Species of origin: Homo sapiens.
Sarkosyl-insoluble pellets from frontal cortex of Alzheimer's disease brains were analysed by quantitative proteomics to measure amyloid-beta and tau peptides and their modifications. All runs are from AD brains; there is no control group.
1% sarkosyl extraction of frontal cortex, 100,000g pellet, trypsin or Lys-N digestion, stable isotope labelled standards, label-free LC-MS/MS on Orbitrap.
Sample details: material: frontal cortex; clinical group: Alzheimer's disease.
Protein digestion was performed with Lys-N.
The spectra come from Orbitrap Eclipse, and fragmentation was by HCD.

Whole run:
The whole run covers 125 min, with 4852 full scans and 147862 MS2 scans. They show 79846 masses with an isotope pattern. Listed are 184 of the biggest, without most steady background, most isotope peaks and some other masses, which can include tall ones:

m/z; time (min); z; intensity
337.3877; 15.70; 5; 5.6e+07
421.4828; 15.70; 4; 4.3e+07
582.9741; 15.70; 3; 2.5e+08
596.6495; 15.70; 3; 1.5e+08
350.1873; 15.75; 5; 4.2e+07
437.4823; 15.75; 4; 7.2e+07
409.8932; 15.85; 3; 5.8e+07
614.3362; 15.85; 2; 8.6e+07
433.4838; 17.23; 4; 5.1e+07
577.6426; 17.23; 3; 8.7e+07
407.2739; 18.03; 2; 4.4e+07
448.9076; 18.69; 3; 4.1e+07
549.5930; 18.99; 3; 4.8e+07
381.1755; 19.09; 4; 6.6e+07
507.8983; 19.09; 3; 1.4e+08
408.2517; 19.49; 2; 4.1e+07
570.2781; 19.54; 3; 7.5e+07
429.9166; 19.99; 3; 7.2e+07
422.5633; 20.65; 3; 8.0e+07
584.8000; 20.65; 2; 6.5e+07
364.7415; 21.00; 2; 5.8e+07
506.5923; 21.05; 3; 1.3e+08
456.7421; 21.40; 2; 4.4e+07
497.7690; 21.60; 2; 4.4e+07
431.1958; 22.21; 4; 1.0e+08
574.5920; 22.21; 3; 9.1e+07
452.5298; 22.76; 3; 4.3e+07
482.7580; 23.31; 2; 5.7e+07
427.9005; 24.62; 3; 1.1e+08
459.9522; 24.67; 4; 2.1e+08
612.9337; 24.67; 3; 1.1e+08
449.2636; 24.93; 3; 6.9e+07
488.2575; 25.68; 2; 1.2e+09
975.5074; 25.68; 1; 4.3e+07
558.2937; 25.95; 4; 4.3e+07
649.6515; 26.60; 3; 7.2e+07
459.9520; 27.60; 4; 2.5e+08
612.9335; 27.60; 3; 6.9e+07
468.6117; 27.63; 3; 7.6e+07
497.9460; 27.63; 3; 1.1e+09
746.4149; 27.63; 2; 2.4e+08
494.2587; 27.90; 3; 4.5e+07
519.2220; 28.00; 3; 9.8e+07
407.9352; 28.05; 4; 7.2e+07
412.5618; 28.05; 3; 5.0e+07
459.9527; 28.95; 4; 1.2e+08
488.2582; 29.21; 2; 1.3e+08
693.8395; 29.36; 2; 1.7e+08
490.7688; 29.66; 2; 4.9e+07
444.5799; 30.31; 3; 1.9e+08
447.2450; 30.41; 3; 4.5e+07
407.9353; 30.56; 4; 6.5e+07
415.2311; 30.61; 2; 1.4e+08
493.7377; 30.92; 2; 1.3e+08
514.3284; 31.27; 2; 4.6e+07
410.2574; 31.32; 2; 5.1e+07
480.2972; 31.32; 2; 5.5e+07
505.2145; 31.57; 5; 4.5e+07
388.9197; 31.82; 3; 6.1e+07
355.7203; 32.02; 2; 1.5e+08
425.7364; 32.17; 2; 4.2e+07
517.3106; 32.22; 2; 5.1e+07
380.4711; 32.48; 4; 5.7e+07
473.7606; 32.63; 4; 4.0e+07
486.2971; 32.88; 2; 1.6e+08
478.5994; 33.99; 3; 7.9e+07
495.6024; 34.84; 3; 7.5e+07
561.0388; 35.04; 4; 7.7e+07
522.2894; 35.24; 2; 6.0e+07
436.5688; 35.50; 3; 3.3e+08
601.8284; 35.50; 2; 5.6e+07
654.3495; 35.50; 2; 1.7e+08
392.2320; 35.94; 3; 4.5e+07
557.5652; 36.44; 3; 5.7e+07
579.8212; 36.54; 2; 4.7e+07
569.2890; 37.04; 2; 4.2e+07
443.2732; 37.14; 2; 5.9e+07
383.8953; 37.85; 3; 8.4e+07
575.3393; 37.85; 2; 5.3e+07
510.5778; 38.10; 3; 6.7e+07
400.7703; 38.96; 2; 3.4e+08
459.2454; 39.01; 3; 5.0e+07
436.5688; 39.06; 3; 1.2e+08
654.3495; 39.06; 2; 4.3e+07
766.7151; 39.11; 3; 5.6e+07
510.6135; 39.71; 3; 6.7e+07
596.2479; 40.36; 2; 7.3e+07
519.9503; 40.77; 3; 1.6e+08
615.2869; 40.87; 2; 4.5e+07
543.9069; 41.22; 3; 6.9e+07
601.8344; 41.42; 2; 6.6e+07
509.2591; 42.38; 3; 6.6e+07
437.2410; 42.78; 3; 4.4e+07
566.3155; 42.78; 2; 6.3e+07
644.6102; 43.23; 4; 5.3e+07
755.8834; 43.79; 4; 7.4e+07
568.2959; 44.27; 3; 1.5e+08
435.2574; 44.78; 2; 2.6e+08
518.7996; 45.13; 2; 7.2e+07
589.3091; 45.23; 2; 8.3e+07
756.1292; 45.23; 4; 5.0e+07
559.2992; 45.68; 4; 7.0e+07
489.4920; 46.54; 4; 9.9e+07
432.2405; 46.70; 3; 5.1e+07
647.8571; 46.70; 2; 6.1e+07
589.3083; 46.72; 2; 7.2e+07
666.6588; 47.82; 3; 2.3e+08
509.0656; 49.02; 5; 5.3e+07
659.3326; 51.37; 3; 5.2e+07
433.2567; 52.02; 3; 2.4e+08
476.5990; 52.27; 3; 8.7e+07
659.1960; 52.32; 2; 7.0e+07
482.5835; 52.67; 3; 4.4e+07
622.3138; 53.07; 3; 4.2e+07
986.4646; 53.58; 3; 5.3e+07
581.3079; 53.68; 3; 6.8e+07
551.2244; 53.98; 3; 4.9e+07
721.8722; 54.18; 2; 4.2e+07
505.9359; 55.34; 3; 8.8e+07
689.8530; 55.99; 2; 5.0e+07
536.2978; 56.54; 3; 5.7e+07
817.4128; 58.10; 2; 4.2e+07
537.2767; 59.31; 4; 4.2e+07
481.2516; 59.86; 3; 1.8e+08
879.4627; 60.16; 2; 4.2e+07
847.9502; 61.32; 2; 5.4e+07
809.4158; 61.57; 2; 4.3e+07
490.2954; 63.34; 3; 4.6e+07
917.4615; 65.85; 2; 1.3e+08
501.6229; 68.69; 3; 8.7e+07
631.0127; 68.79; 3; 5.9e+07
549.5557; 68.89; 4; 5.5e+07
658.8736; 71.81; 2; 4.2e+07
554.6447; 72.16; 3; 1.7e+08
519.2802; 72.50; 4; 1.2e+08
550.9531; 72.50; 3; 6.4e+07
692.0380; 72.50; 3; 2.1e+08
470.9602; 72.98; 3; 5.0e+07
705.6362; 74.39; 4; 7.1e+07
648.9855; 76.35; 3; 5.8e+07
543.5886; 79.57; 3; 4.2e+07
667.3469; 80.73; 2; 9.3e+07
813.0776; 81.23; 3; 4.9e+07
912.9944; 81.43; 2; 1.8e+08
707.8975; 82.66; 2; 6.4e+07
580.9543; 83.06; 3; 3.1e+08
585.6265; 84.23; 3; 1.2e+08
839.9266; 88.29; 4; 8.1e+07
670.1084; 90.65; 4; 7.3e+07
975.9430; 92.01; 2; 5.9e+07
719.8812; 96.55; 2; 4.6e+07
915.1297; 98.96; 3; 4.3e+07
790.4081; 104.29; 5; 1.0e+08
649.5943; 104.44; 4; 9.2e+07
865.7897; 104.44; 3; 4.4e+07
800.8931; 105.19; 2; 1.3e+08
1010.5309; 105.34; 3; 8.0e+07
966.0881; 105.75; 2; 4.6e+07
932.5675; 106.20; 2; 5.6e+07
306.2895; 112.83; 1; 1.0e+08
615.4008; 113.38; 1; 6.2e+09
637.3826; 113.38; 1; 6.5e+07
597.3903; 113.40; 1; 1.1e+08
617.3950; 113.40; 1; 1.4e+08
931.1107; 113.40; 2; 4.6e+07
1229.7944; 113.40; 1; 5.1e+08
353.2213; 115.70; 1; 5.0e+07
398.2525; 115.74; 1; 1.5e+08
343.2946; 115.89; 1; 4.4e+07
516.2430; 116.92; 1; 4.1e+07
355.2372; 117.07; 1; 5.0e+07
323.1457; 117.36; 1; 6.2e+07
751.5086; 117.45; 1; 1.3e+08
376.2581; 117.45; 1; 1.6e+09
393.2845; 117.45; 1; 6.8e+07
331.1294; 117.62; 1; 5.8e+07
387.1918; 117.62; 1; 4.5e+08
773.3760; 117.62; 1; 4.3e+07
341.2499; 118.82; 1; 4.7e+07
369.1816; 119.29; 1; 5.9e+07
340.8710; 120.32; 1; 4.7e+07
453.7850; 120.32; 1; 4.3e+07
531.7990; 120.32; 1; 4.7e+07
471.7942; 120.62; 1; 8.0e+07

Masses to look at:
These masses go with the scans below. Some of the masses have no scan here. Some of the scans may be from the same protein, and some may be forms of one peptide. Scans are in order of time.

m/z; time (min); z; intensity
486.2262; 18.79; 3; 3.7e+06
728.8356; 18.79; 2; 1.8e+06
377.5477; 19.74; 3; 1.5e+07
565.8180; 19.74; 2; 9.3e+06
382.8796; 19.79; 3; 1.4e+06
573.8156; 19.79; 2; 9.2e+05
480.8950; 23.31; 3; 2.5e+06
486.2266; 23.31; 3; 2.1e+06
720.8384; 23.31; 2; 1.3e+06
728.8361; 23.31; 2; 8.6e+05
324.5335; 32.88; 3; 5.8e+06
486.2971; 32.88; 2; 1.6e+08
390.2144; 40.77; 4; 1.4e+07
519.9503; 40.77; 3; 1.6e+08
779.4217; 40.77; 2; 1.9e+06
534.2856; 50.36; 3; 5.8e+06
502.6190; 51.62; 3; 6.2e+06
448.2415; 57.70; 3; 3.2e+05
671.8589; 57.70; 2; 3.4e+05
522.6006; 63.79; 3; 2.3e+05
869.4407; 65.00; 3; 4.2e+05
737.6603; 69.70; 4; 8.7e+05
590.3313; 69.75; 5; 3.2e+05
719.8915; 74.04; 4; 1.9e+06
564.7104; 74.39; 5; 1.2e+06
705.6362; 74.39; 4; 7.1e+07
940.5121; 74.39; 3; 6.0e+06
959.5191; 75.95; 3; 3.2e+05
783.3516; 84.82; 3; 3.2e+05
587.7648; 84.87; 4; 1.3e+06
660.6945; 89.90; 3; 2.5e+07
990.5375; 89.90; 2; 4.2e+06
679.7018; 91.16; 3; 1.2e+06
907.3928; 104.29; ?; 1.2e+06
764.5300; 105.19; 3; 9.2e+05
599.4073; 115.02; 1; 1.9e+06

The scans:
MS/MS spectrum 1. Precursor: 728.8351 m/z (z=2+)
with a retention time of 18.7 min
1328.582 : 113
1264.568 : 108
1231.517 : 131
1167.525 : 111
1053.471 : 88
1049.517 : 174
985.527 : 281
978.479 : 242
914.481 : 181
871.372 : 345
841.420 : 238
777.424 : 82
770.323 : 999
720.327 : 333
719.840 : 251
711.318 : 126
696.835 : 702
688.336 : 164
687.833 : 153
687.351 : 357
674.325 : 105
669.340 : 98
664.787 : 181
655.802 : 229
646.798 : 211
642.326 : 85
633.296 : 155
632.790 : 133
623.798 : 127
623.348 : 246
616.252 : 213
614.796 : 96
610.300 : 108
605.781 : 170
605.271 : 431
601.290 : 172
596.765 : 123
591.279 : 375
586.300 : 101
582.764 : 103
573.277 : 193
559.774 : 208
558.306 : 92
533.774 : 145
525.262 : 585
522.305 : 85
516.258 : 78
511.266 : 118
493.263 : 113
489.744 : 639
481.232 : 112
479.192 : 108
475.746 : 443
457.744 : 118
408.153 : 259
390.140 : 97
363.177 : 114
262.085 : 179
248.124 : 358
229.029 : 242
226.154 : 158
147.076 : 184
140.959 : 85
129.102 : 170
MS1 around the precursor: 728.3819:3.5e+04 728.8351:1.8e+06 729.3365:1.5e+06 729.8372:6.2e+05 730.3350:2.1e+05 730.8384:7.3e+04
Peak assignments: 147.076: y1; 248.124: y2; 408.153: y3; 479.192: y4; 616.252: y5; 770.323: y7; 871.372: y8; 1231.517: y11; 1328.582: y12; 664.787: y12²⁺; 226.154: b2; 586.300: b5; 687.351: b6; 841.420: b8; 978.479: b9; 489.744: b9²⁺; 1049.517: b10; 525.262: b10²⁺; 605.271: b11²⁺; 655.802: b12²⁺; 390.140: y3-H2O; 1053.471: y10-CH4SO; 1167.525: y11-CH4SO; 1264.568: y12-CH4SO; 632.790: y12-CH4SO²⁺; 522.305: b5-CH4SO; 623.348: b6-CH4SO; 669.340: b6-H2O; 777.424: b8-CH4SO; 914.481: b9-CH4SO; 481.232: b9-NH3²⁺; 516.258: b10-H2O²⁺; 596.765: b11-NH3²⁺; 646.798: b12-H2O²⁺; 558.306: a5; 696.835: p-CH4SO²⁺; 720.327: p-NH3²⁺; 262.085: internal-NM(+15.99); 363.177: internal-PGHA; 633.296: y12-CH4SO²⁺ isotope
Best candidate: KPNM(+15.99)VTPGHAC(+57.02)TQ (confidence 0.99)
From: Fructose-bisphosphate aldolase A (ALDOA, P04075)

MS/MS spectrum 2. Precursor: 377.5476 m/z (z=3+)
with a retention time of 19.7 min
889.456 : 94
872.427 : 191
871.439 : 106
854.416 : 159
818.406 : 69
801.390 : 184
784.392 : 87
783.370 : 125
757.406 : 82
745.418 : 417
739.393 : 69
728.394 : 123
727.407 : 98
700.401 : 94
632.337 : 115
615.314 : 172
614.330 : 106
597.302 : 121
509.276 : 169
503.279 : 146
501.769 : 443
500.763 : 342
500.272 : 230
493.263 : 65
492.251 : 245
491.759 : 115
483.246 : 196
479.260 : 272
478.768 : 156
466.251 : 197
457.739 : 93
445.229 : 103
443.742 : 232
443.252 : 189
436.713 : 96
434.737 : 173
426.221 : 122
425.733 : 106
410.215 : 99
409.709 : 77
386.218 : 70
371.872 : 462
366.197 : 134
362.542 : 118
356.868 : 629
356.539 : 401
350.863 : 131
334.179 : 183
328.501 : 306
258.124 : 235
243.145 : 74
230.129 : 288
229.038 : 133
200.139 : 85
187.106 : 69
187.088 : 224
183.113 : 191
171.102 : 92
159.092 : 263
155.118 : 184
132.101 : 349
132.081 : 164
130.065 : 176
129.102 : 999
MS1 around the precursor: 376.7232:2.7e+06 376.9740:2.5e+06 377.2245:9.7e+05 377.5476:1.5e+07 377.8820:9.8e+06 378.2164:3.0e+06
Peak assignments: 132.101: y1; 503.279: y4; 745.418: y7; 466.251: y8²⁺; 501.769: y9²⁺; 200.139: b2; 386.218: b3; 443.252: b8²⁺; 727.407: y7-H2O; 728.394: y7-NH3; 457.739: y8-NH3²⁺; 493.263: y9-NH3²⁺; 183.113: b2-NH3; 426.221: b4-NH3; 434.737: b8-NH3²⁺; 491.759: b9-NH3²⁺; 371.872: p-NH3³⁺; 243.145: internal-GGK; 159.092: imm. W
Best candidate: KAWGGKKENL (confidence 0.99)
From: Fructose-bisphosphate aldolase A (ALDOA, P04075)

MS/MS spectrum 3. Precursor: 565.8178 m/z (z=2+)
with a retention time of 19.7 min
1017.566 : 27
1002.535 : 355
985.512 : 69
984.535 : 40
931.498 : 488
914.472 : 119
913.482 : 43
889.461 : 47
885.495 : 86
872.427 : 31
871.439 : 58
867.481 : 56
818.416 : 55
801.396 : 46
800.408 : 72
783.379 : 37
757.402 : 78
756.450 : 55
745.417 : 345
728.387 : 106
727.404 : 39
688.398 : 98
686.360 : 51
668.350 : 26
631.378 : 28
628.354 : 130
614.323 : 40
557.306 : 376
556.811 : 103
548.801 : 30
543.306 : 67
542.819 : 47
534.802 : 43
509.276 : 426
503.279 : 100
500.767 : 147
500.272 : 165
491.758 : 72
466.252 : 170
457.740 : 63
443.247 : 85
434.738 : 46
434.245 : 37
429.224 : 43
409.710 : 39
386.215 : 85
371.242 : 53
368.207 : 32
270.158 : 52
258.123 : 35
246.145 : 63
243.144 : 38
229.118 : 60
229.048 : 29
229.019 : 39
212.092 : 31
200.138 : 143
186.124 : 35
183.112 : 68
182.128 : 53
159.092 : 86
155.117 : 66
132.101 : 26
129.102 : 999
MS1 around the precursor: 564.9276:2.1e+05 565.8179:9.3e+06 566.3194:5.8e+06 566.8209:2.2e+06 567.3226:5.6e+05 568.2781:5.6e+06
Same neutral mass as scan 2, in a different charge state and at about the same time. Shared peaks include that scan's b2, b3, y1, y4, y7 and y8²⁺.
Peak assignments: 132.101: y1; 246.145: y2; 503.279: y4; 631.378: y5; 688.398: y6; 745.417: y7; 931.498: y8; 466.252: y8²⁺; 1002.535: y9; 200.138: b2; 386.215: b3; 628.354: b6; 756.450: b7; 885.495: b8; 500.272: b9²⁺; 229.118: y2-NH3; 727.404: y7-H2O; 728.387: y7-NH3; 913.482: y8-H2O; 914.472: y8-NH3; 457.740: y8-NH3²⁺; 984.535: y9-H2O; 985.512: y9-NH3; 182.128: b2-H2O; 183.112: b2-NH3; 368.207: b3-H2O; 867.481: b8-H2O; 434.245: b8-H2O²⁺; 434.738: b8-NH3²⁺; 491.758: b9-NH3²⁺; 556.811: p-H2O²⁺; 557.306: p-NH3²⁺; 186.124: internal-GK; 243.144: internal-GGK; 258.123: internal-AW; 371.242: internal-GGKK; 429.224: internal-WGGK; 159.092: imm. W
Best candidate: KAWGGKKENL (confidence 0.99)
From: Fructose-bisphosphate aldolase A (ALDOA, P04075)

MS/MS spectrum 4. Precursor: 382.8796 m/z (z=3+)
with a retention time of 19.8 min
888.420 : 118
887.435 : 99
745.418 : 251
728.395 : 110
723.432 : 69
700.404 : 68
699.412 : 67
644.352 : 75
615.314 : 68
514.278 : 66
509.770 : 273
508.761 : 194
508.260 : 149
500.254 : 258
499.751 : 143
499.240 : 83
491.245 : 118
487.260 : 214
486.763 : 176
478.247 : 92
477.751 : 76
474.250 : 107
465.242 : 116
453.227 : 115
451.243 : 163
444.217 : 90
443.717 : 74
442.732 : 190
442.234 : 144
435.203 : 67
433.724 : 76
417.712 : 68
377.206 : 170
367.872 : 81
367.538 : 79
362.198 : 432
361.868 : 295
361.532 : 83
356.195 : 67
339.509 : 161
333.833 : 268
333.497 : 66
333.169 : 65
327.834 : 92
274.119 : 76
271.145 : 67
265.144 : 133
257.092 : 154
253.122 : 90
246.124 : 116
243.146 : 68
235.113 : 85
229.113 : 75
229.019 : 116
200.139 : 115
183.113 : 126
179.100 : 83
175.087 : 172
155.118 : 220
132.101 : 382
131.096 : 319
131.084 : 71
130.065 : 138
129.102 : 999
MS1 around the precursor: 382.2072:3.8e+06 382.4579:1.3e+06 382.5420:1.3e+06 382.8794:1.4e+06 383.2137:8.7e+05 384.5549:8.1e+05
Against scan 3, this peptide measures about 16.00 Da heavier. The peaks in common include that scan's b2, y1 and y7. Moved by the same mass, divided by the ion's charge: scan 3's b6 to 644.352, y8²⁺ to 474.250.
Peak assignments: 132.101: y1; 745.418: y7; 474.250: y8²⁺; 509.770: y9²⁺; 200.139: b2; 644.352: b6; 451.243: b8²⁺; 728.395: y7-NH3; 465.242: y8-H2O²⁺; 183.113: b2-NH3; 442.732: b8-NH3²⁺; 499.751: b9-NH3²⁺; 377.206: p-NH3³⁺; 243.146: internal-GGK
Best candidate: KAW(+15.99)GGKKENL (confidence 0.75)
From: Fructose-bisphosphate aldolase A (ALDOA, P04075), if the peptide is right

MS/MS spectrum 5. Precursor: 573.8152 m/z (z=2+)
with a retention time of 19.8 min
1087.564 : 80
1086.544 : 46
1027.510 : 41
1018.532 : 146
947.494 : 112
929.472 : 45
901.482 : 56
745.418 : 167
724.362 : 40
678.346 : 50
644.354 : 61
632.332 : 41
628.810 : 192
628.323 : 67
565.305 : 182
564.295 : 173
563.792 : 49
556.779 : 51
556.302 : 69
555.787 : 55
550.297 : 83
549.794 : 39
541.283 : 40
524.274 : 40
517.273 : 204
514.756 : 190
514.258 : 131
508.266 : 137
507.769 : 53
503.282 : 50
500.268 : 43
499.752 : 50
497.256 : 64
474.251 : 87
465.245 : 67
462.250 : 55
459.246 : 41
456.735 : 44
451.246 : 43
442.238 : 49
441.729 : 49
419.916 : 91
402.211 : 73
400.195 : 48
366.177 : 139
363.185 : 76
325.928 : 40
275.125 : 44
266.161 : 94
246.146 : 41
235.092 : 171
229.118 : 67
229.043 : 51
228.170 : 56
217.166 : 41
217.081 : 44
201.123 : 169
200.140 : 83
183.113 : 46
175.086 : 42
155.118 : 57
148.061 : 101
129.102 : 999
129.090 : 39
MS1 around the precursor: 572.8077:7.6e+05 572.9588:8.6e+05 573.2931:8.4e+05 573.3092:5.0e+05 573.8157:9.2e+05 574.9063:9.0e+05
Relative to scan 3, the neutral mass is about 15.99 Da heavier. Recurring here: that scan's b2, y2, y4 and y7. Shifted by that mass, divided by the ion's charge: that scan's b3 to 402.211, b6 to 644.354, b8 to 901.482, b9²⁺ to 508.266, y8 to 947.494.
Peak assignments: 246.146: y2; 503.282: y4; 745.418: y7; 947.494: y8; 474.251: y8²⁺; 1018.532: y9; 200.140: b2; 402.211: b3; 644.354: b6; 901.482: b8; 451.246: b8²⁺; 508.266: b9²⁺; 229.118: y2-NH3; 929.472: y8-H2O; 465.245: y8-H2O²⁺; 183.113: b2-NH3; 442.238: b8-H2O²⁺; 499.752: b9-NH3²⁺; 565.305: p-NH3²⁺
Best candidate: KAW(+15.99)GGKKENL (confidence 0.90)
From: Fructose-bisphosphate aldolase A (ALDOA, P04075)

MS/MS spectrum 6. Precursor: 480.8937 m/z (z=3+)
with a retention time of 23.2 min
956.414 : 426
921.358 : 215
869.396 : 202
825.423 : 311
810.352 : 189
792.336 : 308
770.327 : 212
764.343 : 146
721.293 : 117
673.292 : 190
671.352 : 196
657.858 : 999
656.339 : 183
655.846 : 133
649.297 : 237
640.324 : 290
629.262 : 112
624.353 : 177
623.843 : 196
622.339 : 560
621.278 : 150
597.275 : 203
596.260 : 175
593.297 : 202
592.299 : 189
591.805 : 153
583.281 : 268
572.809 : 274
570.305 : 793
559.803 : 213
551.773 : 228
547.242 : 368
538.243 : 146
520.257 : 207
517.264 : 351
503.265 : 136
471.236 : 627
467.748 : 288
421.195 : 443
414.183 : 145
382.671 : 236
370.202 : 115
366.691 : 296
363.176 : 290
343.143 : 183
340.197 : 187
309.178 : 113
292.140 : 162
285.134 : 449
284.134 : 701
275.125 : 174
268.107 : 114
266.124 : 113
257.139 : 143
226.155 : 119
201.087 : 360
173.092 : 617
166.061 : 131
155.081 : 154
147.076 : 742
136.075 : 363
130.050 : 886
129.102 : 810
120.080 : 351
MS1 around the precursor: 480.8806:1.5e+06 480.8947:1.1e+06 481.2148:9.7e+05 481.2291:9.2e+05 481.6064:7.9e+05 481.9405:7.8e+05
Relative to scan 1, the neutral mass is about 16.00 Da lighter. The peaks in common include that scan's b2, y1 and y7. Shifted by that mass, divided by the ion's charge: that scan's b5 to 570.305, b6 to 671.352, b8 to 825.423, b10²⁺ to 517.264, b11²⁺ to 597.275.
Peak assignments: 147.076: y1; 770.327: y7; 226.155: b2; 340.197: b3; 471.236: b4; 570.305: b5; 671.352: b6; 825.423: b8; 517.264: b10²⁺; 597.275: b11²⁺; 130.050: y1-NH3; 266.124: internal-GHA; 292.140: internal-PGH; 343.143: internal-PNM; 363.176: internal-PGHA
Best candidate: KPNMVTPGHAC(+57.02)TQ (confidence 0.99)
From: Fructose-bisphosphate aldolase A (ALDOA, P04075)

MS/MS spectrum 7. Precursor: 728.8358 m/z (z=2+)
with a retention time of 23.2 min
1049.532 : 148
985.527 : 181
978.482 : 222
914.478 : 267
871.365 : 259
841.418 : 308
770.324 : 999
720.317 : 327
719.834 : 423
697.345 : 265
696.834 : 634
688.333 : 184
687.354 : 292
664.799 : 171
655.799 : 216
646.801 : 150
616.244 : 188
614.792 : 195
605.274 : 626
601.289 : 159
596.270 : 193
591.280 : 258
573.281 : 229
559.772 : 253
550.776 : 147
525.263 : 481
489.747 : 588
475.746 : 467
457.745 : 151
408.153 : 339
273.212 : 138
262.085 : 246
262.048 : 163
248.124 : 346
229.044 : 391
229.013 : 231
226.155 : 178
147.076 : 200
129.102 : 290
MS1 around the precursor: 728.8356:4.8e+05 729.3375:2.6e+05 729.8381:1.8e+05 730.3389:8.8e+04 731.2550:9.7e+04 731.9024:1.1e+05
The same precursor as scan 1, but 4 min later. Recurring here: scan 1's b12²⁺, y1, y2, y3, y5, y7, y8 and y12²⁺.
Peak assignments: 147.076: y1; 248.124: y2; 408.153: y3; 616.244: y5; 770.324: y7; 871.365: y8; 664.799: y12²⁺; 226.155: b2; 687.354: b6; 841.418: b8; 978.482: b9; 489.747: b9²⁺; 1049.532: b10; 525.263: b10²⁺; 605.274: b11²⁺; 655.799: b12²⁺; 914.478: b9-CH4SO; 985.527: b10-CH4SO; 596.270: b11-H2O²⁺; 646.801: b12-H2O²⁺; 696.834: p-CH4SO²⁺; 719.834: p-H2O²⁺; 720.317: p-NH3²⁺; 262.085: internal-NM(+15.99)
Best candidate: KPNM(+15.99)VTPGHAC(+57.02)TQ (confidence 0.99)
From: Fructose-bisphosphate aldolase A (ALDOA, P04075)

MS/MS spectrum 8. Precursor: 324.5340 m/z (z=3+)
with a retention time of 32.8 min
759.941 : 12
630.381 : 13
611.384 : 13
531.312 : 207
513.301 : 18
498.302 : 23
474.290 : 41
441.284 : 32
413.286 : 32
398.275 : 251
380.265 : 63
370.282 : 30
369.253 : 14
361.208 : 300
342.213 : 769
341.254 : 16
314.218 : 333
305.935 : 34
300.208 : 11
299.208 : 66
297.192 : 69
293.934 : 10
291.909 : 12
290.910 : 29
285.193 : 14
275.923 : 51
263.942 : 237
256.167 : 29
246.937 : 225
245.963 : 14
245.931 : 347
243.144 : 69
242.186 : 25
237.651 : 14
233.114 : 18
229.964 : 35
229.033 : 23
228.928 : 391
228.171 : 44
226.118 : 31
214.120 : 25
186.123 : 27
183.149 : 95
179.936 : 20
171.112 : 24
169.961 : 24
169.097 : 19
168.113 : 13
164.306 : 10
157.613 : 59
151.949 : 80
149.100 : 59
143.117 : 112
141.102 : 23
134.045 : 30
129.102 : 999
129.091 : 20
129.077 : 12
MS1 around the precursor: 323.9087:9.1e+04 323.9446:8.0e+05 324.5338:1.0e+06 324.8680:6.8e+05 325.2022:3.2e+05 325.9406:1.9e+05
Peak assignments: 134.045: y1; 233.114: y2; 361.208: y3; 474.290: y4; 237.651: y4²⁺; 531.312: y5; 630.381: y6; 186.123: b2; 243.144: b3; 342.213: b4; 441.284: b5; 498.302: b6; 611.384: b7; 513.301: y5-H2O; 168.113: b2-H2O; 169.097: b2-NH3; 226.118: b3-NH3; 297.192: b7-H2O²⁺; 314.218: a4; 413.286: a5; 214.120: internal-GGV; 256.167: internal-GVV; 299.208: internal-GIK; 341.254: internal-IKV; 398.275: internal-VGIK
Best candidate: KGGVVGIKVD (confidence 0.99)
From: Fructose-bisphosphate aldolase A (ALDOA, P04075)

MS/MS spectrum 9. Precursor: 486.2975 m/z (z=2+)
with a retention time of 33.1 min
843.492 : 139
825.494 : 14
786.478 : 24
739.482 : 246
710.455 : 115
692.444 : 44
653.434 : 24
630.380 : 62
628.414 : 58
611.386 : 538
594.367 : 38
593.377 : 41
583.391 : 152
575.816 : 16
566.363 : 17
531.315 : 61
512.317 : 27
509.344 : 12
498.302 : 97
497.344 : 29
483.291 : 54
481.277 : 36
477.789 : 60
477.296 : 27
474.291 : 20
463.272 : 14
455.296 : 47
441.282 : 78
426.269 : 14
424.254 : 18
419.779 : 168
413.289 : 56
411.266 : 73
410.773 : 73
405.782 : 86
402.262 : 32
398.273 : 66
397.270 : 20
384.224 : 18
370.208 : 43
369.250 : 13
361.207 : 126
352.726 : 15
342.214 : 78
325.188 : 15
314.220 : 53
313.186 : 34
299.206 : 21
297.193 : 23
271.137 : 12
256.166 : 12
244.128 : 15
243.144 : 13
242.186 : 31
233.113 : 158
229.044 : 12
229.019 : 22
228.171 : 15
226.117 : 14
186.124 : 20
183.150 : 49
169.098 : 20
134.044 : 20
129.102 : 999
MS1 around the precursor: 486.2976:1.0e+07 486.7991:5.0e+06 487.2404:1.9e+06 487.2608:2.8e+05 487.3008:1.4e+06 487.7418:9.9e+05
Same neutral mass as scan 8, at another charge and at about the same time. Shared peaks include scan 8's b6, b7, y1, y2, y3, y4, y5 and y6.
Peak assignments: 134.044: y1; 233.113: y2; 361.207: y3; 474.291: y4; 531.315: y5; 630.380: y6; 786.478: y8; 843.492: y9; 186.124: b2; 243.144: b3; 342.214: b4; 441.282: b5; 498.302: b6; 611.386: b7; 739.482: b8; 419.779: b9²⁺; 169.098: b2-NH3; 226.117: b3-NH3; 325.188: b4-NH3; 424.254: b5-NH3; 481.277: b6-NH3; 593.377: b7-H2O; 594.367: b7-NH3; 297.193: b7-H2O²⁺; 410.773: b9-H2O²⁺; 411.266: b9-NH3²⁺; 314.220: a4; 413.289: a5; 583.391: a7; 477.296: p-H2O²⁺; 477.789: p-NH3²⁺; 228.171: internal-KV; 242.186: internal-IK; 256.166: internal-GVV; 299.206: internal-GIK; 313.186: internal-GGVV; 369.250: internal-VVGI; 398.273: internal-VGIK
Best candidate: KGGVVGIKVD (confidence 0.99)
From: Fructose-bisphosphate aldolase A (ALDOA, P04075)

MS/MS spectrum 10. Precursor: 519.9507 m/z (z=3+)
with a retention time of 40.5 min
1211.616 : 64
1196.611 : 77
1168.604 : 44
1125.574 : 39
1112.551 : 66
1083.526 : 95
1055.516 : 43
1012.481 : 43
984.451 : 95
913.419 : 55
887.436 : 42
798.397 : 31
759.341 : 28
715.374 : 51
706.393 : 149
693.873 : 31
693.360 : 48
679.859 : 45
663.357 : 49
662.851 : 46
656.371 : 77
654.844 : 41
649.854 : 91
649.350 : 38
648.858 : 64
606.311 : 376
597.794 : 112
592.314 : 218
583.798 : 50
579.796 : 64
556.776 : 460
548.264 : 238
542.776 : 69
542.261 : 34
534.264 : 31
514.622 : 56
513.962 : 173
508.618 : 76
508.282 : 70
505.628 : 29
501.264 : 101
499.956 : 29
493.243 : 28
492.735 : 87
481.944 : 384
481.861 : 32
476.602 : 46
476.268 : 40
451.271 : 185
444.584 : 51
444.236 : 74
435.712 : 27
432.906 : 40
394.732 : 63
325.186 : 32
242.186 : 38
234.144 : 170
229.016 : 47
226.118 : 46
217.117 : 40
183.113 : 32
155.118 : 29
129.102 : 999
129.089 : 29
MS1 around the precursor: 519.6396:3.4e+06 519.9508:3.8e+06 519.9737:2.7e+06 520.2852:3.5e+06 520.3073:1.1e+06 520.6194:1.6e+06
Peak assignments: 234.144: y2; 679.859: y12²⁺; 715.374: y13²⁺; 887.436: b8; 1112.551: b10; 556.776: b10²⁺; 1211.616: b11; 606.311: b11²⁺; 662.851: b12²⁺; 217.117: y2-NH3; 183.113: b2-NH3; 435.712: b8-NH3²⁺; 548.264: b10-NH3²⁺; 597.794: b11-NH3²⁺; 325.186: internal-PQV; 663.357: b12²⁺ isotope
Best candidate: KADDGRPFPQVIKS (confidence 0.90)
From: Fructose-bisphosphate aldolase A (ALDOA, P04075)

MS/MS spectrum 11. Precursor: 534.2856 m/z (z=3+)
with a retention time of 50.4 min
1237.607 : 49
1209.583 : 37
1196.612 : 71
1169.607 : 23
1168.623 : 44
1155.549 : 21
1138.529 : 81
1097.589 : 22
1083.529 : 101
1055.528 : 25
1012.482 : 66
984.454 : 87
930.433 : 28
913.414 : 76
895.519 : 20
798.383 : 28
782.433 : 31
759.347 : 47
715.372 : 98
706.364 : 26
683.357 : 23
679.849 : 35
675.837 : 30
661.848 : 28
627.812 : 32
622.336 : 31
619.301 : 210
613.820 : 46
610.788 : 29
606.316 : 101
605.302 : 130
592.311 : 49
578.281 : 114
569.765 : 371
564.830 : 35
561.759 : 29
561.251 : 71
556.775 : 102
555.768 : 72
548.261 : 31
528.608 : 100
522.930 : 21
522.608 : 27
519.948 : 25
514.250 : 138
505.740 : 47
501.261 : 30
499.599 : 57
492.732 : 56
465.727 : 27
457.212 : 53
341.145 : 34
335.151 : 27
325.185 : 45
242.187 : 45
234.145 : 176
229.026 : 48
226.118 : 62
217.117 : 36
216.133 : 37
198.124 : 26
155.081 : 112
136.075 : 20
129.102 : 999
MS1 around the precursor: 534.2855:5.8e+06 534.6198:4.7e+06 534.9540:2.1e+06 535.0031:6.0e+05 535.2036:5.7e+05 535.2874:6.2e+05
Compared with scan 10, this peptide measures about 43.00 Da heavier. Recurring here: scan 10's y2, y12²⁺ and y13²⁺. Moved by the same mass, divided by the ion's charge: that scan's b8 to 930.433, b10 to 1155.549, b10²⁺ to 578.281, b11²⁺ to 627.812.
Peak assignments: 234.145: y2; 564.830: y10²⁺; 622.336: y11²⁺; 679.849: y12²⁺; 715.372: y13²⁺; 930.433: b8; 465.727: b8²⁺; 514.250: b9²⁺; 1155.549: b10; 578.281: b10²⁺; 627.812: b11²⁺; 216.133: y2-H2O; 217.117: y2-NH3; 613.820: y11-NH3²⁺; 706.364: y13-H2O²⁺; 226.118: b2-NH3; 341.145: b3-NH3; 335.151: b6-NH3²⁺; 913.414: b8-NH3; 457.212: b8-NH3²⁺; 505.740: b9-NH3²⁺; 1138.529: b10-NH3; 569.765: b10-NH3²⁺; 1237.607: b11-NH3; 619.301: b11-NH3²⁺; 675.837: b12-NH3²⁺; 528.608: p-NH3³⁺; 242.187: internal-IK; 325.185: internal-PQV
Best candidate: (+43.01)-KADDGRPFPQVIKS (confidence 0.85)
From: Fructose-bisphosphate aldolase A (ALDOA, P04075)

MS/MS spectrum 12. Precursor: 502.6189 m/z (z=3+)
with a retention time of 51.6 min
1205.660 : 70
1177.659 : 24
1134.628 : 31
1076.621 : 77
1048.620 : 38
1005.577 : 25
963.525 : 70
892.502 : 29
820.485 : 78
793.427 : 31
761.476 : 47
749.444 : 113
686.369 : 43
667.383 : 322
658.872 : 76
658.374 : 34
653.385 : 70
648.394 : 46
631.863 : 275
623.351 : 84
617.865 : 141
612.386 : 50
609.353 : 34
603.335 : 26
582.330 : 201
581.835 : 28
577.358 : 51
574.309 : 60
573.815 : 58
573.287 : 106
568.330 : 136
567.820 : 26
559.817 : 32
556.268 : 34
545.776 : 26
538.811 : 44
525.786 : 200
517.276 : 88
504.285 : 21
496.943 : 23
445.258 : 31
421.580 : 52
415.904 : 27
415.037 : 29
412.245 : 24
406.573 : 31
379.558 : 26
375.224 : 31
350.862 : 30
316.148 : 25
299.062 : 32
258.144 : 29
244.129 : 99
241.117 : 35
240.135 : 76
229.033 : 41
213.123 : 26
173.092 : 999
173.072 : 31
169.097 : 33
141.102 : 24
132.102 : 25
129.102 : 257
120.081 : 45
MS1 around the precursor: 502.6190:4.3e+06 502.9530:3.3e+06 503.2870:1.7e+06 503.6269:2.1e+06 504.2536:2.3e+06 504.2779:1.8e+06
Peak assignments: 173.092: y2; 244.129: y3; 612.386: y6; 749.444: y7; 375.224: y7²⁺; 820.485: y8; 258.144: b2; 573.287: b5; 686.369: b6; 525.786: b9²⁺; 582.330: b10²⁺; 631.863: b11²⁺; 667.383: b12²⁺; 240.135: b2-H2O; 241.117: b2-NH3; 517.276: b9-NH3²⁺; 573.815: b10-NH3²⁺; 623.351: b11-NH3²⁺; 658.374: b12-H2O²⁺; 658.872: b12-NH3²⁺; 496.943: p-NH3³⁺; 141.102: internal-AP-CO; 169.097: internal-AP; 316.148: internal-LSD
Best candidate: KELSDIAHRIVAPG (confidence 0.99)
From: Fructose-bisphosphate aldolase A (ALDOA, P04075)

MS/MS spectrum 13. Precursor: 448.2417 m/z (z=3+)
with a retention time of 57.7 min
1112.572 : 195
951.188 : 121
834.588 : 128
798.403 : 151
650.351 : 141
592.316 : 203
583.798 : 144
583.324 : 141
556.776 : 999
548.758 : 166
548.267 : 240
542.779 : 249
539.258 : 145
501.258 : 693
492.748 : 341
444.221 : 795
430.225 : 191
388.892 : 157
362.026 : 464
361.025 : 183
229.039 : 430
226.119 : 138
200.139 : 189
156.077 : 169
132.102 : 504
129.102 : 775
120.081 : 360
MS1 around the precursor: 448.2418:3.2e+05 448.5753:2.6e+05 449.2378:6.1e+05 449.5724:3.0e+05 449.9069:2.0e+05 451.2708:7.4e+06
Peak assignments: 132.102: y1; 200.139: b2; 444.221: b8²⁺; 492.748: b9²⁺; 556.776: b10²⁺; 548.267: b10-NH3²⁺; 226.119: internal-PQ; 120.081: imm. F
Best candidate: KADDGRPFPQVI (confidence 0.90)
From: Fructose-bisphosphate aldolase A (ALDOA, P04075)

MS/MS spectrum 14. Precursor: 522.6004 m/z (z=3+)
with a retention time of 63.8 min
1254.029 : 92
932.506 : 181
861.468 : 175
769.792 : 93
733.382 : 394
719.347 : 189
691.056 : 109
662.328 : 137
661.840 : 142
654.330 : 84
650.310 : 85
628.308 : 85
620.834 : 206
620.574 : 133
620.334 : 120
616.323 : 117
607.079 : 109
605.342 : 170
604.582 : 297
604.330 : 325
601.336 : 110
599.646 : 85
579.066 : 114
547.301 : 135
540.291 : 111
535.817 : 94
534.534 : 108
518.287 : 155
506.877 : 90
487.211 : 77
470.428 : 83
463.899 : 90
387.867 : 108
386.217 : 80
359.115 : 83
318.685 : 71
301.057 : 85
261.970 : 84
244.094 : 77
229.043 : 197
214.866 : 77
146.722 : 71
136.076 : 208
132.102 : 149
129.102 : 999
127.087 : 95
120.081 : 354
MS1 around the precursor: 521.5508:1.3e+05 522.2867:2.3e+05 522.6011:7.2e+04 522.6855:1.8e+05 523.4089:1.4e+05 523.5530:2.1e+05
Peak assignments: 132.102: y1; 547.301: y4; 733.382: y5; 861.468: y6; 932.506: y7; 540.291: y8²⁺; 661.840: y11²⁺; 719.347: y12²⁺; 487.211: b5; 359.115: internal-DGAD; 386.217: internal-AKW; 120.081: imm. F
Best candidate: KDGADFAKWRC(+57.02)VL (confidence 0.99)
From: Fructose-bisphosphate aldolase A (ALDOA, P04075) (or a close relative)

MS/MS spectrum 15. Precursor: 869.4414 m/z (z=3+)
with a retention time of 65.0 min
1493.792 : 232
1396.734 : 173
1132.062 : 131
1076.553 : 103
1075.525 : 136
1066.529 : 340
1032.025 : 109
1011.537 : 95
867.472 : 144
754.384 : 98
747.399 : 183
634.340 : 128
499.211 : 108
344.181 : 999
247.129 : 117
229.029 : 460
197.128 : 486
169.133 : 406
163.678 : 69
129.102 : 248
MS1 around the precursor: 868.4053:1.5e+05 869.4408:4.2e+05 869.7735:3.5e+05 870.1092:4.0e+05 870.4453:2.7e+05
Peak assignments: 247.129: y2; 344.181: y3; 754.384: b7; 867.472: b8; 1011.537: b10; 634.340: b13²⁺; 1493.792: b15; 747.399: b15²⁺; 1032.025: b21²⁺; 1075.525: b22²⁺; 1132.062: b23²⁺; 1066.529: b22-H2O²⁺; 169.133: internal-PV-CO; 197.128: internal-PV; 499.211: internal-PGTQD
Best candidate: KSPIC(+57.02)PALSGKGAPEPGTQDASIPVE (confidence 0.90)
From: NAD-dependent protein deacylase sirtuin-5, mitochondrial (SIRT5, Q9NXA8)

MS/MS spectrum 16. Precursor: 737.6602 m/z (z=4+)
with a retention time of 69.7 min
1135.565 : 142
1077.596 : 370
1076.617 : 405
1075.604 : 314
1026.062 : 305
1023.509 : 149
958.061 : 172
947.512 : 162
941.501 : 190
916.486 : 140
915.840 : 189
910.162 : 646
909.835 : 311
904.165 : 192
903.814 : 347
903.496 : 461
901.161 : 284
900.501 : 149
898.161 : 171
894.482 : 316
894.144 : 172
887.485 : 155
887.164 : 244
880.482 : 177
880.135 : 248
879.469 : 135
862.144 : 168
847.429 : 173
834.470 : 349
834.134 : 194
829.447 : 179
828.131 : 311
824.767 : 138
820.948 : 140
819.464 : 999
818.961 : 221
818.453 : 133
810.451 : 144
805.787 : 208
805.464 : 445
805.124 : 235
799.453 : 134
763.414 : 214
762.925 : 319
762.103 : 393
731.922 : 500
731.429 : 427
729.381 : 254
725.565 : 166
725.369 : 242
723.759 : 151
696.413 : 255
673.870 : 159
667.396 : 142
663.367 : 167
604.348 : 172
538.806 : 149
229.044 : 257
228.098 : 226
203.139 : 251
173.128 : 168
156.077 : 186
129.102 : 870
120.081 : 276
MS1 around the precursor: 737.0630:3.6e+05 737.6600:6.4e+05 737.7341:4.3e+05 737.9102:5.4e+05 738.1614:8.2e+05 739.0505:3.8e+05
Peak assignments: 203.139: y2; 129.102: b2²⁺; 731.429: b13²⁺; 723.759: b21³⁺; 762.103: b22³⁺; 805.124: b23³⁺; 834.134: b24³⁺; 915.840: b27³⁺; 799.453: b15-H2O²⁺; 805.464: b23³⁺ isotope; 834.470: b24³⁺ isotope
Best candidate: KKELSDIAHRIVAPGKGILAADESTGSIA (confidence 0.90)
From: Fructose-bisphosphate aldolase A (ALDOA, P04075)

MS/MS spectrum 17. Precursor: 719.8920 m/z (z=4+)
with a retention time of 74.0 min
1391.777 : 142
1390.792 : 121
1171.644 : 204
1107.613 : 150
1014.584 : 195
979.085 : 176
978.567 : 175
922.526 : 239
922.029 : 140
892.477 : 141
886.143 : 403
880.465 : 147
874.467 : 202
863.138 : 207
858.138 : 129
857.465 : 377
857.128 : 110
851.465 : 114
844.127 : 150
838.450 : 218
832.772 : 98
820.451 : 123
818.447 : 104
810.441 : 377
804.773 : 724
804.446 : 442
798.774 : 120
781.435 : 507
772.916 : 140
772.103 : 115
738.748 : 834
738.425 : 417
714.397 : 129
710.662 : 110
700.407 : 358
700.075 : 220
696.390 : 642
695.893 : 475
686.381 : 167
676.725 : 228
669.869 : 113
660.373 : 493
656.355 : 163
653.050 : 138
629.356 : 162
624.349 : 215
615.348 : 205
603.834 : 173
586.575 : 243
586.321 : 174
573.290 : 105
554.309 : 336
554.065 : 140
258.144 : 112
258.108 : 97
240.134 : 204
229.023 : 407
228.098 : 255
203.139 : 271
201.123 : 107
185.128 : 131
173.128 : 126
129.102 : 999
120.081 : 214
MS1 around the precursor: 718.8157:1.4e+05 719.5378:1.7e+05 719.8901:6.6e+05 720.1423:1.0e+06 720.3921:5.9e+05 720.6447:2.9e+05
Relative to scan 16, this peptide measures about 71.07 Da lighter. The peaks in common include scan 16's y2. Shifted by that mass, divided by the ion's charge: that scan's b13²⁺ to 695.893 (b12²⁺ here), b21³⁺ to 700.075 (b20³⁺ here), b22³⁺ to 738.425 (b21³⁺ here), b23³⁺ to 781.435 (b22³⁺ here), b24³⁺ to 810.441 (b23³⁺ here).
Peak assignments: 203.139: y2; 258.144: b2; 573.290: b5; 686.381: b6; 554.309: b9²⁺; 660.373: b11²⁺; 1390.792: b12; 695.893: b12²⁺; 772.916: b14²⁺; 922.029: b17²⁺; 978.567: b18²⁺; 700.075: b20³⁺; 738.425: b21³⁺; 1171.644: b22²⁺; 781.435: b22³⁺; 810.441: b23³⁺; 844.127: b24³⁺; 863.138: b25³⁺; 185.128: y2-H2O; 240.134: b2-H2O; 258.108: internal-AAD; 696.390: b12²⁺ isotope; 700.407: b20³⁺ isotope; 922.526: b17²⁺ isotope
Best candidate: KELSDIAH(+57.02)RIVAPGKGILAADESTGSIA (confidence 0.65)
From: Fructose-bisphosphate aldolase A (ALDOA, P04075), if the peptide is right

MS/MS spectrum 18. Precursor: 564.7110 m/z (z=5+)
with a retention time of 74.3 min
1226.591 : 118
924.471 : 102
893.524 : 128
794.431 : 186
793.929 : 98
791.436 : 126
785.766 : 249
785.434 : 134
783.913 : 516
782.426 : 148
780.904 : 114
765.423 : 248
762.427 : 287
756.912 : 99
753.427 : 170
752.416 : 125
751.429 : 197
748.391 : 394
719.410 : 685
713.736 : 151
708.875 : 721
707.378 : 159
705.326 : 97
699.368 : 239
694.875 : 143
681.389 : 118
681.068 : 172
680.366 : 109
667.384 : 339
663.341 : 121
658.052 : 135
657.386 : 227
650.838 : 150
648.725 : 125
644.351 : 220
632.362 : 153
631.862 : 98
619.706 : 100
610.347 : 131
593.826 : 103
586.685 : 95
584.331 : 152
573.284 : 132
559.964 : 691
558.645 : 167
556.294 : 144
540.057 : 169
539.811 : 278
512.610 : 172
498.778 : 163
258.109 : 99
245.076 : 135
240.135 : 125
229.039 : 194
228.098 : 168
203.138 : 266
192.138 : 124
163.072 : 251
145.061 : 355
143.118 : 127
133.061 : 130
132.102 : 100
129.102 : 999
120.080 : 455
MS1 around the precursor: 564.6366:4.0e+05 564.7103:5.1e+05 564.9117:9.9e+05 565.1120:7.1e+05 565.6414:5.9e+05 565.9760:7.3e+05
Against scan 16, this peptide measures about 128.09 Da lighter. Recurring here: that scan's y2. Moved by the same mass, divided by the ion's charge: scan 16's b13²⁺ to 667.384 (b12²⁺ here), b21³⁺ to 681.068 (b20³⁺ here), b22³⁺ to 719.410 (b21³⁺ here), b23³⁺ to 762.427 (b22³⁺ here), b24³⁺ to 791.436 (b23³⁺ here).
Peak assignments: 203.138: y2; 573.284: b5; 631.862: b11²⁺; 667.384: b12²⁺; 893.524: b17²⁺; 657.386: b19³⁺; 681.068: b20³⁺; 719.410: b21³⁺; 762.427: b22³⁺; 791.436: b23³⁺; 240.135: b2-H2O
Best candidate: KELSDIAHRIVAPGKGILAADESTGSIA (confidence 0.90)
From: Fructose-bisphosphate aldolase A (ALDOA, P04075)

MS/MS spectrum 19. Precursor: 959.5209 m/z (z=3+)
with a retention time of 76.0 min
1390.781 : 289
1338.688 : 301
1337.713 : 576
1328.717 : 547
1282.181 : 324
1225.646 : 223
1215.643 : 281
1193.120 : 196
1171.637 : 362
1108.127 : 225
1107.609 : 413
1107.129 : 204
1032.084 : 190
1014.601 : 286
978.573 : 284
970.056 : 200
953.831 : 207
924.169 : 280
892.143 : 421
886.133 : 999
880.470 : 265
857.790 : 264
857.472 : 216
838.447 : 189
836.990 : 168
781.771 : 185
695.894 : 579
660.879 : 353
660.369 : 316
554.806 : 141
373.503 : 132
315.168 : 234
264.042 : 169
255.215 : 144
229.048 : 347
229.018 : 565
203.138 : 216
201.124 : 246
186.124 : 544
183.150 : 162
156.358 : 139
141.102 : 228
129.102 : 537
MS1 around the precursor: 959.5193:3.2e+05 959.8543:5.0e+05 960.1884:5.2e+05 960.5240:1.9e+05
Peak assignments: 203.138: y2; 1032.084: y21²⁺; 186.124: b1; 315.168: b2; 1107.609: b9; 660.369: b11²⁺; 1390.781: b12; 695.894: b12²⁺; 836.990: b15²⁺; 978.573: b18²⁺; 1107.129: b21²⁺; 1171.637: b22²⁺; 1337.713: b26²⁺; 970.056: b18-NH3²⁺; 1328.717: b26-H2O²⁺; 953.831: p-NH3³⁺; 201.124: internal-LS
Best candidate: (+57.02)-KELSDIAHRIVAPGKGILAADESTGSIA (confidence 0.20); else K(+57.02)ELSDIAHRIVAPGKGILAADESTGSIA (confidence 0.05); else KE(+57.02)LSDIAHRIVAPGKGILAADESTGSIA (confidence 0.05); else KELSDIAH(+57.02)RIVAPGKGILAADESTGSIA (confidence 0.05)
Localization is not certain.
From: Fructose-bisphosphate aldolase A (ALDOA, P04075), if the peptide is right

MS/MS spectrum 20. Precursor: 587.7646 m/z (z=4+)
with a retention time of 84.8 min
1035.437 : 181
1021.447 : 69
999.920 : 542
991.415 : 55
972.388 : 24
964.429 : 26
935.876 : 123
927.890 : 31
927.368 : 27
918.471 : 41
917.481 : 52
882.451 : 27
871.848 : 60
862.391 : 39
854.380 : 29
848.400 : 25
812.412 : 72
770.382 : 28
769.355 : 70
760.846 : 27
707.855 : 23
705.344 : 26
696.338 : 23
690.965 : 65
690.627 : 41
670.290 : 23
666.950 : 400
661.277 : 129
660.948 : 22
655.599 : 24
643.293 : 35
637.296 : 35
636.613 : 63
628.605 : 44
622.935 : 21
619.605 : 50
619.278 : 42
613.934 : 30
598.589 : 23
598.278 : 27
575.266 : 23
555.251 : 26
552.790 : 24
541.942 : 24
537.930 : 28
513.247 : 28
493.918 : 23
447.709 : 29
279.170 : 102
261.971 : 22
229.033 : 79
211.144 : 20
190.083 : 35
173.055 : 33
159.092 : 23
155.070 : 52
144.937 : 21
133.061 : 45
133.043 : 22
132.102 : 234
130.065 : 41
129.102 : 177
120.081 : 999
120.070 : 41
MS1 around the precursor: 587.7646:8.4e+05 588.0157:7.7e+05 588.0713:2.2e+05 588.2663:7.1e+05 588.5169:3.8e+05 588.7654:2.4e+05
Peak assignments: 132.102: y1; 279.170: y2; 769.355: b12²⁺; 862.391: b13²⁺; 575.266: b13³⁺; 628.605: b14³⁺; 999.920: b15²⁺; 666.950: b15³⁺; 1035.437: b16²⁺; 690.627: b16³⁺; 120.081: b2-H2O²⁺; 760.846: b12-NH3²⁺; 991.415: b15-NH3²⁺; 133.043: imm. C(cam); 159.092: imm. W; 690.965: b16³⁺ isotope
Best candidate: KQSRDC(+57.02)FGC(+57.02)LREWC(+57.02)DAFL (confidence 0.90)
From: Barrier-to-autointegration factor (BANF1, O75531)

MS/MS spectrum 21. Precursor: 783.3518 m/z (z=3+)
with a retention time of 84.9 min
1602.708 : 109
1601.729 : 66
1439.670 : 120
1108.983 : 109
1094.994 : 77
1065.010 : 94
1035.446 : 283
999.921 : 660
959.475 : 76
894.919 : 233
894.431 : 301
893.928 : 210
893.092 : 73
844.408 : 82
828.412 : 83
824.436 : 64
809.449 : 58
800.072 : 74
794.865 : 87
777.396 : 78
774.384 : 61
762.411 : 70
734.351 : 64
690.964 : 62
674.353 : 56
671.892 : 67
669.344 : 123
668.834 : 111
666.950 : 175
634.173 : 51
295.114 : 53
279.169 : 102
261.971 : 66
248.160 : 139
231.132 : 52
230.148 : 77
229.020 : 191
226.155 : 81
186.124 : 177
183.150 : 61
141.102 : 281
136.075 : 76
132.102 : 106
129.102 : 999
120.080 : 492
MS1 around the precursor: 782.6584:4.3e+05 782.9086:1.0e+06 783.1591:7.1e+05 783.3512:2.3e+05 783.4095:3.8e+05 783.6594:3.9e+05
Same neutral mass as scan 20, in a different charge state and at about the same time. Recurring here: that scan's b15²⁺, b16²⁺, y1 and y2.
Peak assignments: 132.102: y1; 279.169: y2; 999.921: b15²⁺; 1035.446: b16²⁺; 1108.983: b17²⁺; 120.080: b2-H2O²⁺
Best candidate: KQSRDC(+57.02)FGC(+57.02)LREWC(+57.02)DAFL (confidence 0.60)
From: Barrier-to-autointegration factor (BANF1, O75531), if the peptide is right

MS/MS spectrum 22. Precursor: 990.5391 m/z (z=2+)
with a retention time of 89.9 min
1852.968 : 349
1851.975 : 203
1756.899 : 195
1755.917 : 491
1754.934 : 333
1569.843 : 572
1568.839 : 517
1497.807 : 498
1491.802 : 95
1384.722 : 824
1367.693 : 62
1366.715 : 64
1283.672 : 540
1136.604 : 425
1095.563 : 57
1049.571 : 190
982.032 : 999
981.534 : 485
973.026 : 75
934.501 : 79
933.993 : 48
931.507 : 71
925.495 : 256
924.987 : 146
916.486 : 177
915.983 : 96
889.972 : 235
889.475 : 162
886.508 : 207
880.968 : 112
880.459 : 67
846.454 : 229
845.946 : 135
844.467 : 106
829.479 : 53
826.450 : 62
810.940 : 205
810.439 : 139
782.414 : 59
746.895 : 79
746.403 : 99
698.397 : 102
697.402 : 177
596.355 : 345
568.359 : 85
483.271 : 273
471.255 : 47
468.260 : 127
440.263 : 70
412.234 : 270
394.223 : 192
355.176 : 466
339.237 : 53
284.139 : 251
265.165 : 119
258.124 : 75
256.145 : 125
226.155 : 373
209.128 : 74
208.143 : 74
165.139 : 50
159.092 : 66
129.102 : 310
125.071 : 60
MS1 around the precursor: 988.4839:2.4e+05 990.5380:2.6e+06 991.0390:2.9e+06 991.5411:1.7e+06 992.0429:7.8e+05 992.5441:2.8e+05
Peak assignments: 829.479: y8; 886.508: y9; 1049.571: y10; 1136.604: y11; 1283.672: y12; 1384.722: y13; 1497.807: y14; 1568.839: y15; 1754.934: y16; 1851.975: y17; 226.155: b2; 412.234: b3; 483.271: b4; 596.355: b5; 697.402: b6; 844.467: b7; 931.507: b8; 1491.802: b13; 746.403: b13²⁺; 810.439: b14²⁺; 845.946: b15²⁺; 889.475: b16²⁺; 924.987: b17²⁺; 471.255: y5-H2O; 1366.715: y13-H2O; 1367.693: y13-NH3; 208.143: b2-H2O; 209.128: b2-NH3; 394.223: b3-H2O; 826.450: b7-H2O; 880.459: b16-H2O²⁺; 880.968: b16-NH3²⁺; 915.983: b17-H2O²⁺; 916.486: b17-NH3²⁺; 568.359: a5; 981.534: p-H2O²⁺; 982.032: p-NH3²⁺; 256.145: internal-PW-CO; 258.124: internal-WA; 284.139: internal-PW; 355.176: internal-PWA; 468.260: internal-PWAL; 159.092: imm. W; 810.940: b14²⁺ isotope; 846.454: b15²⁺ isotope; 889.972: b16²⁺ isotope; 925.495: b17²⁺ isotope; 1569.843: y15 isotope; 1852.968: y17 isotope
Best candidate: KPWALTFSYGRALQASAL (confidence 0.99)
From: Fructose-bisphosphate aldolase A (ALDOA, P04075)

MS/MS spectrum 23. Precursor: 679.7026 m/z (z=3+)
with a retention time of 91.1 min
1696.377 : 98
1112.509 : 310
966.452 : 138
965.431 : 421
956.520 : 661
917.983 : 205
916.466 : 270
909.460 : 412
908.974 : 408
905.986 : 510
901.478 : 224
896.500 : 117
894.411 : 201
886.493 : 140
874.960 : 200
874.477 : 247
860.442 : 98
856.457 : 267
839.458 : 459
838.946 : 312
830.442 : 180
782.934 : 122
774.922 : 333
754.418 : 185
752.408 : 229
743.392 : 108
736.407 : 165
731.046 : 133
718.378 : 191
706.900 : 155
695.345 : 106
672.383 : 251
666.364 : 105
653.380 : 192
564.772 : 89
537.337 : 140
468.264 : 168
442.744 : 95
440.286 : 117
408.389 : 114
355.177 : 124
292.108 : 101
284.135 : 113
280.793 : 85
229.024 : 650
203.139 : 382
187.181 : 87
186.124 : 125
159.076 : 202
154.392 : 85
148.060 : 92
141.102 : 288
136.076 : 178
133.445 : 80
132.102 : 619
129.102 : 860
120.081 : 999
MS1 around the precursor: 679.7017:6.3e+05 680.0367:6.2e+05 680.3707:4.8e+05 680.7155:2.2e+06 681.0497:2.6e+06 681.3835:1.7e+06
Peak assignments: 132.102: y1; 203.139: y2; 886.493: y9; 186.124: b1; 653.380: b5; 754.418: b6; 901.478: b7; 718.378: b12²⁺; 774.922: b13²⁺; 838.946: b14²⁺; 874.477: b15²⁺; 917.983: b16²⁺; 736.407: b6-H2O; 442.744: b7-NH3²⁺; 830.442: b14-NH3²⁺; 908.974: b16-H2O²⁺; 909.460: b16-NH3²⁺; 159.076: internal-AS; 355.177: internal-PWA; 468.264: internal-PWAL; 120.081: imm. F; 136.076: imm. Y
Best candidate: (+57.02)-KPWALTFSYGRALQASAL (confidence 0.40); else K(+57.02)PWALTFSYGRALQASAL (confidence 0.30)
Localization is not certain.
From: Fructose-bisphosphate aldolase A (ALDOA, P04075), if the peptide is right

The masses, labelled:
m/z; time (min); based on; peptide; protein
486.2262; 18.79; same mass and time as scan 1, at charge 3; KPNM(+15.99)VTPGHAC(+57.02)TQ; ALDOA
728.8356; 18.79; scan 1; KPNM(+15.99)VTPGHAC(+57.02)TQ; ALDOA
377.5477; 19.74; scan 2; KAWGGKKENL; ALDOA
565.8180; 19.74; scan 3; KAWGGKKENL; ALDOA
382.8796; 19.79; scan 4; KAW(+15.99)GGKKENL (uncertain); ALDOA, if the peptide is right
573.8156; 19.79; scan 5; KAW(+15.99)GGKKENL; ALDOA
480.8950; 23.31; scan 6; KPNMVTPGHAC(+57.02)TQ; ALDOA
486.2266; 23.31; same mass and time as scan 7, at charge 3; KPNM(+15.99)VTPGHAC(+57.02)TQ; ALDOA
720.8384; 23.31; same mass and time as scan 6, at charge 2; KPNMVTPGHAC(+57.02)TQ; ALDOA
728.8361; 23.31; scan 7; KPNM(+15.99)VTPGHAC(+57.02)TQ; ALDOA
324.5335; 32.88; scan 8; KGGVVGIKVD; ALDOA
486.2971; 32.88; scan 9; KGGVVGIKVD; ALDOA
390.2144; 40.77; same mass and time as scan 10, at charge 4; KADDGRPFPQVIKS; ALDOA
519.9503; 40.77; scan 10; KADDGRPFPQVIKS; ALDOA
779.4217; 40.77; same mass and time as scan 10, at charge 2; KADDGRPFPQVIKS; ALDOA
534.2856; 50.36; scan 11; (+43.01)-KADDGRPFPQVIKS; ALDOA
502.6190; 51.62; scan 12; KELSDIAHRIVAPG; ALDOA
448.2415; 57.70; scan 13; KADDGRPFPQVI; ALDOA
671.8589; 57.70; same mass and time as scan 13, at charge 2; KADDGRPFPQVI; ALDOA
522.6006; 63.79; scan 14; KDGADFAKWRC(+57.02)VL; ALDOA (or a close relative)
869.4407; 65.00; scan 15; KSPIC(+57.02)PALSGKGAPEPGTQDASIPVE; SIRT5
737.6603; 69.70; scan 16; KKELSDIAHRIVAPGKGILAADESTGSIA; ALDOA
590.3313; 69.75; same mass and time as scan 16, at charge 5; KKELSDIAHRIVAPGKGILAADESTGSIA; ALDOA
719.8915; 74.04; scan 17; KELSDIAH(+57.02)RIVAPGKGILAADESTGSIA (uncertain); ALDOA, if the peptide is right
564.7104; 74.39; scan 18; KELSDIAHRIVAPGKGILAADESTGSIA; ALDOA
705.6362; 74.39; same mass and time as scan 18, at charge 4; KELSDIAHRIVAPGKGILAADESTGSIA; ALDOA
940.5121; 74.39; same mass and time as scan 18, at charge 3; KELSDIAHRIVAPGKGILAADESTGSIA; ALDOA
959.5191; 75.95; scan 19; (+57.02)-KELSDIAHRIVAPGKGILAADESTGSIA (only a guess); ALDOA, if the peptide is right
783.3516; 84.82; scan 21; KQSRDC(+57.02)FGC(+57.02)LREWC(+57.02)DAFL (uncertain); BANF1, if the peptide is right
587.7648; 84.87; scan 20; KQSRDC(+57.02)FGC(+57.02)LREWC(+57.02)DAFL; BANF1
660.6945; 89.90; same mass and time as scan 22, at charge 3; KPWALTFSYGRALQASAL; ALDOA
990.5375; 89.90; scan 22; KPWALTFSYGRALQASAL; ALDOA
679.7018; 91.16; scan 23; (+57.02)-KPWALTFSYGRALQASAL (only a guess); ALDOA, if the peptide is right
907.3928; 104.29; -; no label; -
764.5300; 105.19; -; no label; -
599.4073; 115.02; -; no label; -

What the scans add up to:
- Scans 1, 2, 3, 5, 6, 7, 8, 9, 10, 11, 12, 13, 14, 16, 18 and 22: 10 peptides of Fructose-bisphosphate aldolase A (ALDOA, P04075). These scans cover residues 13-41, 87-110, 140-152, 230-242 and 294-321 of its 364 residues. 1 of the peptides could also come from a close relative. Scans 4, 17, 19 and 23 may belong here too.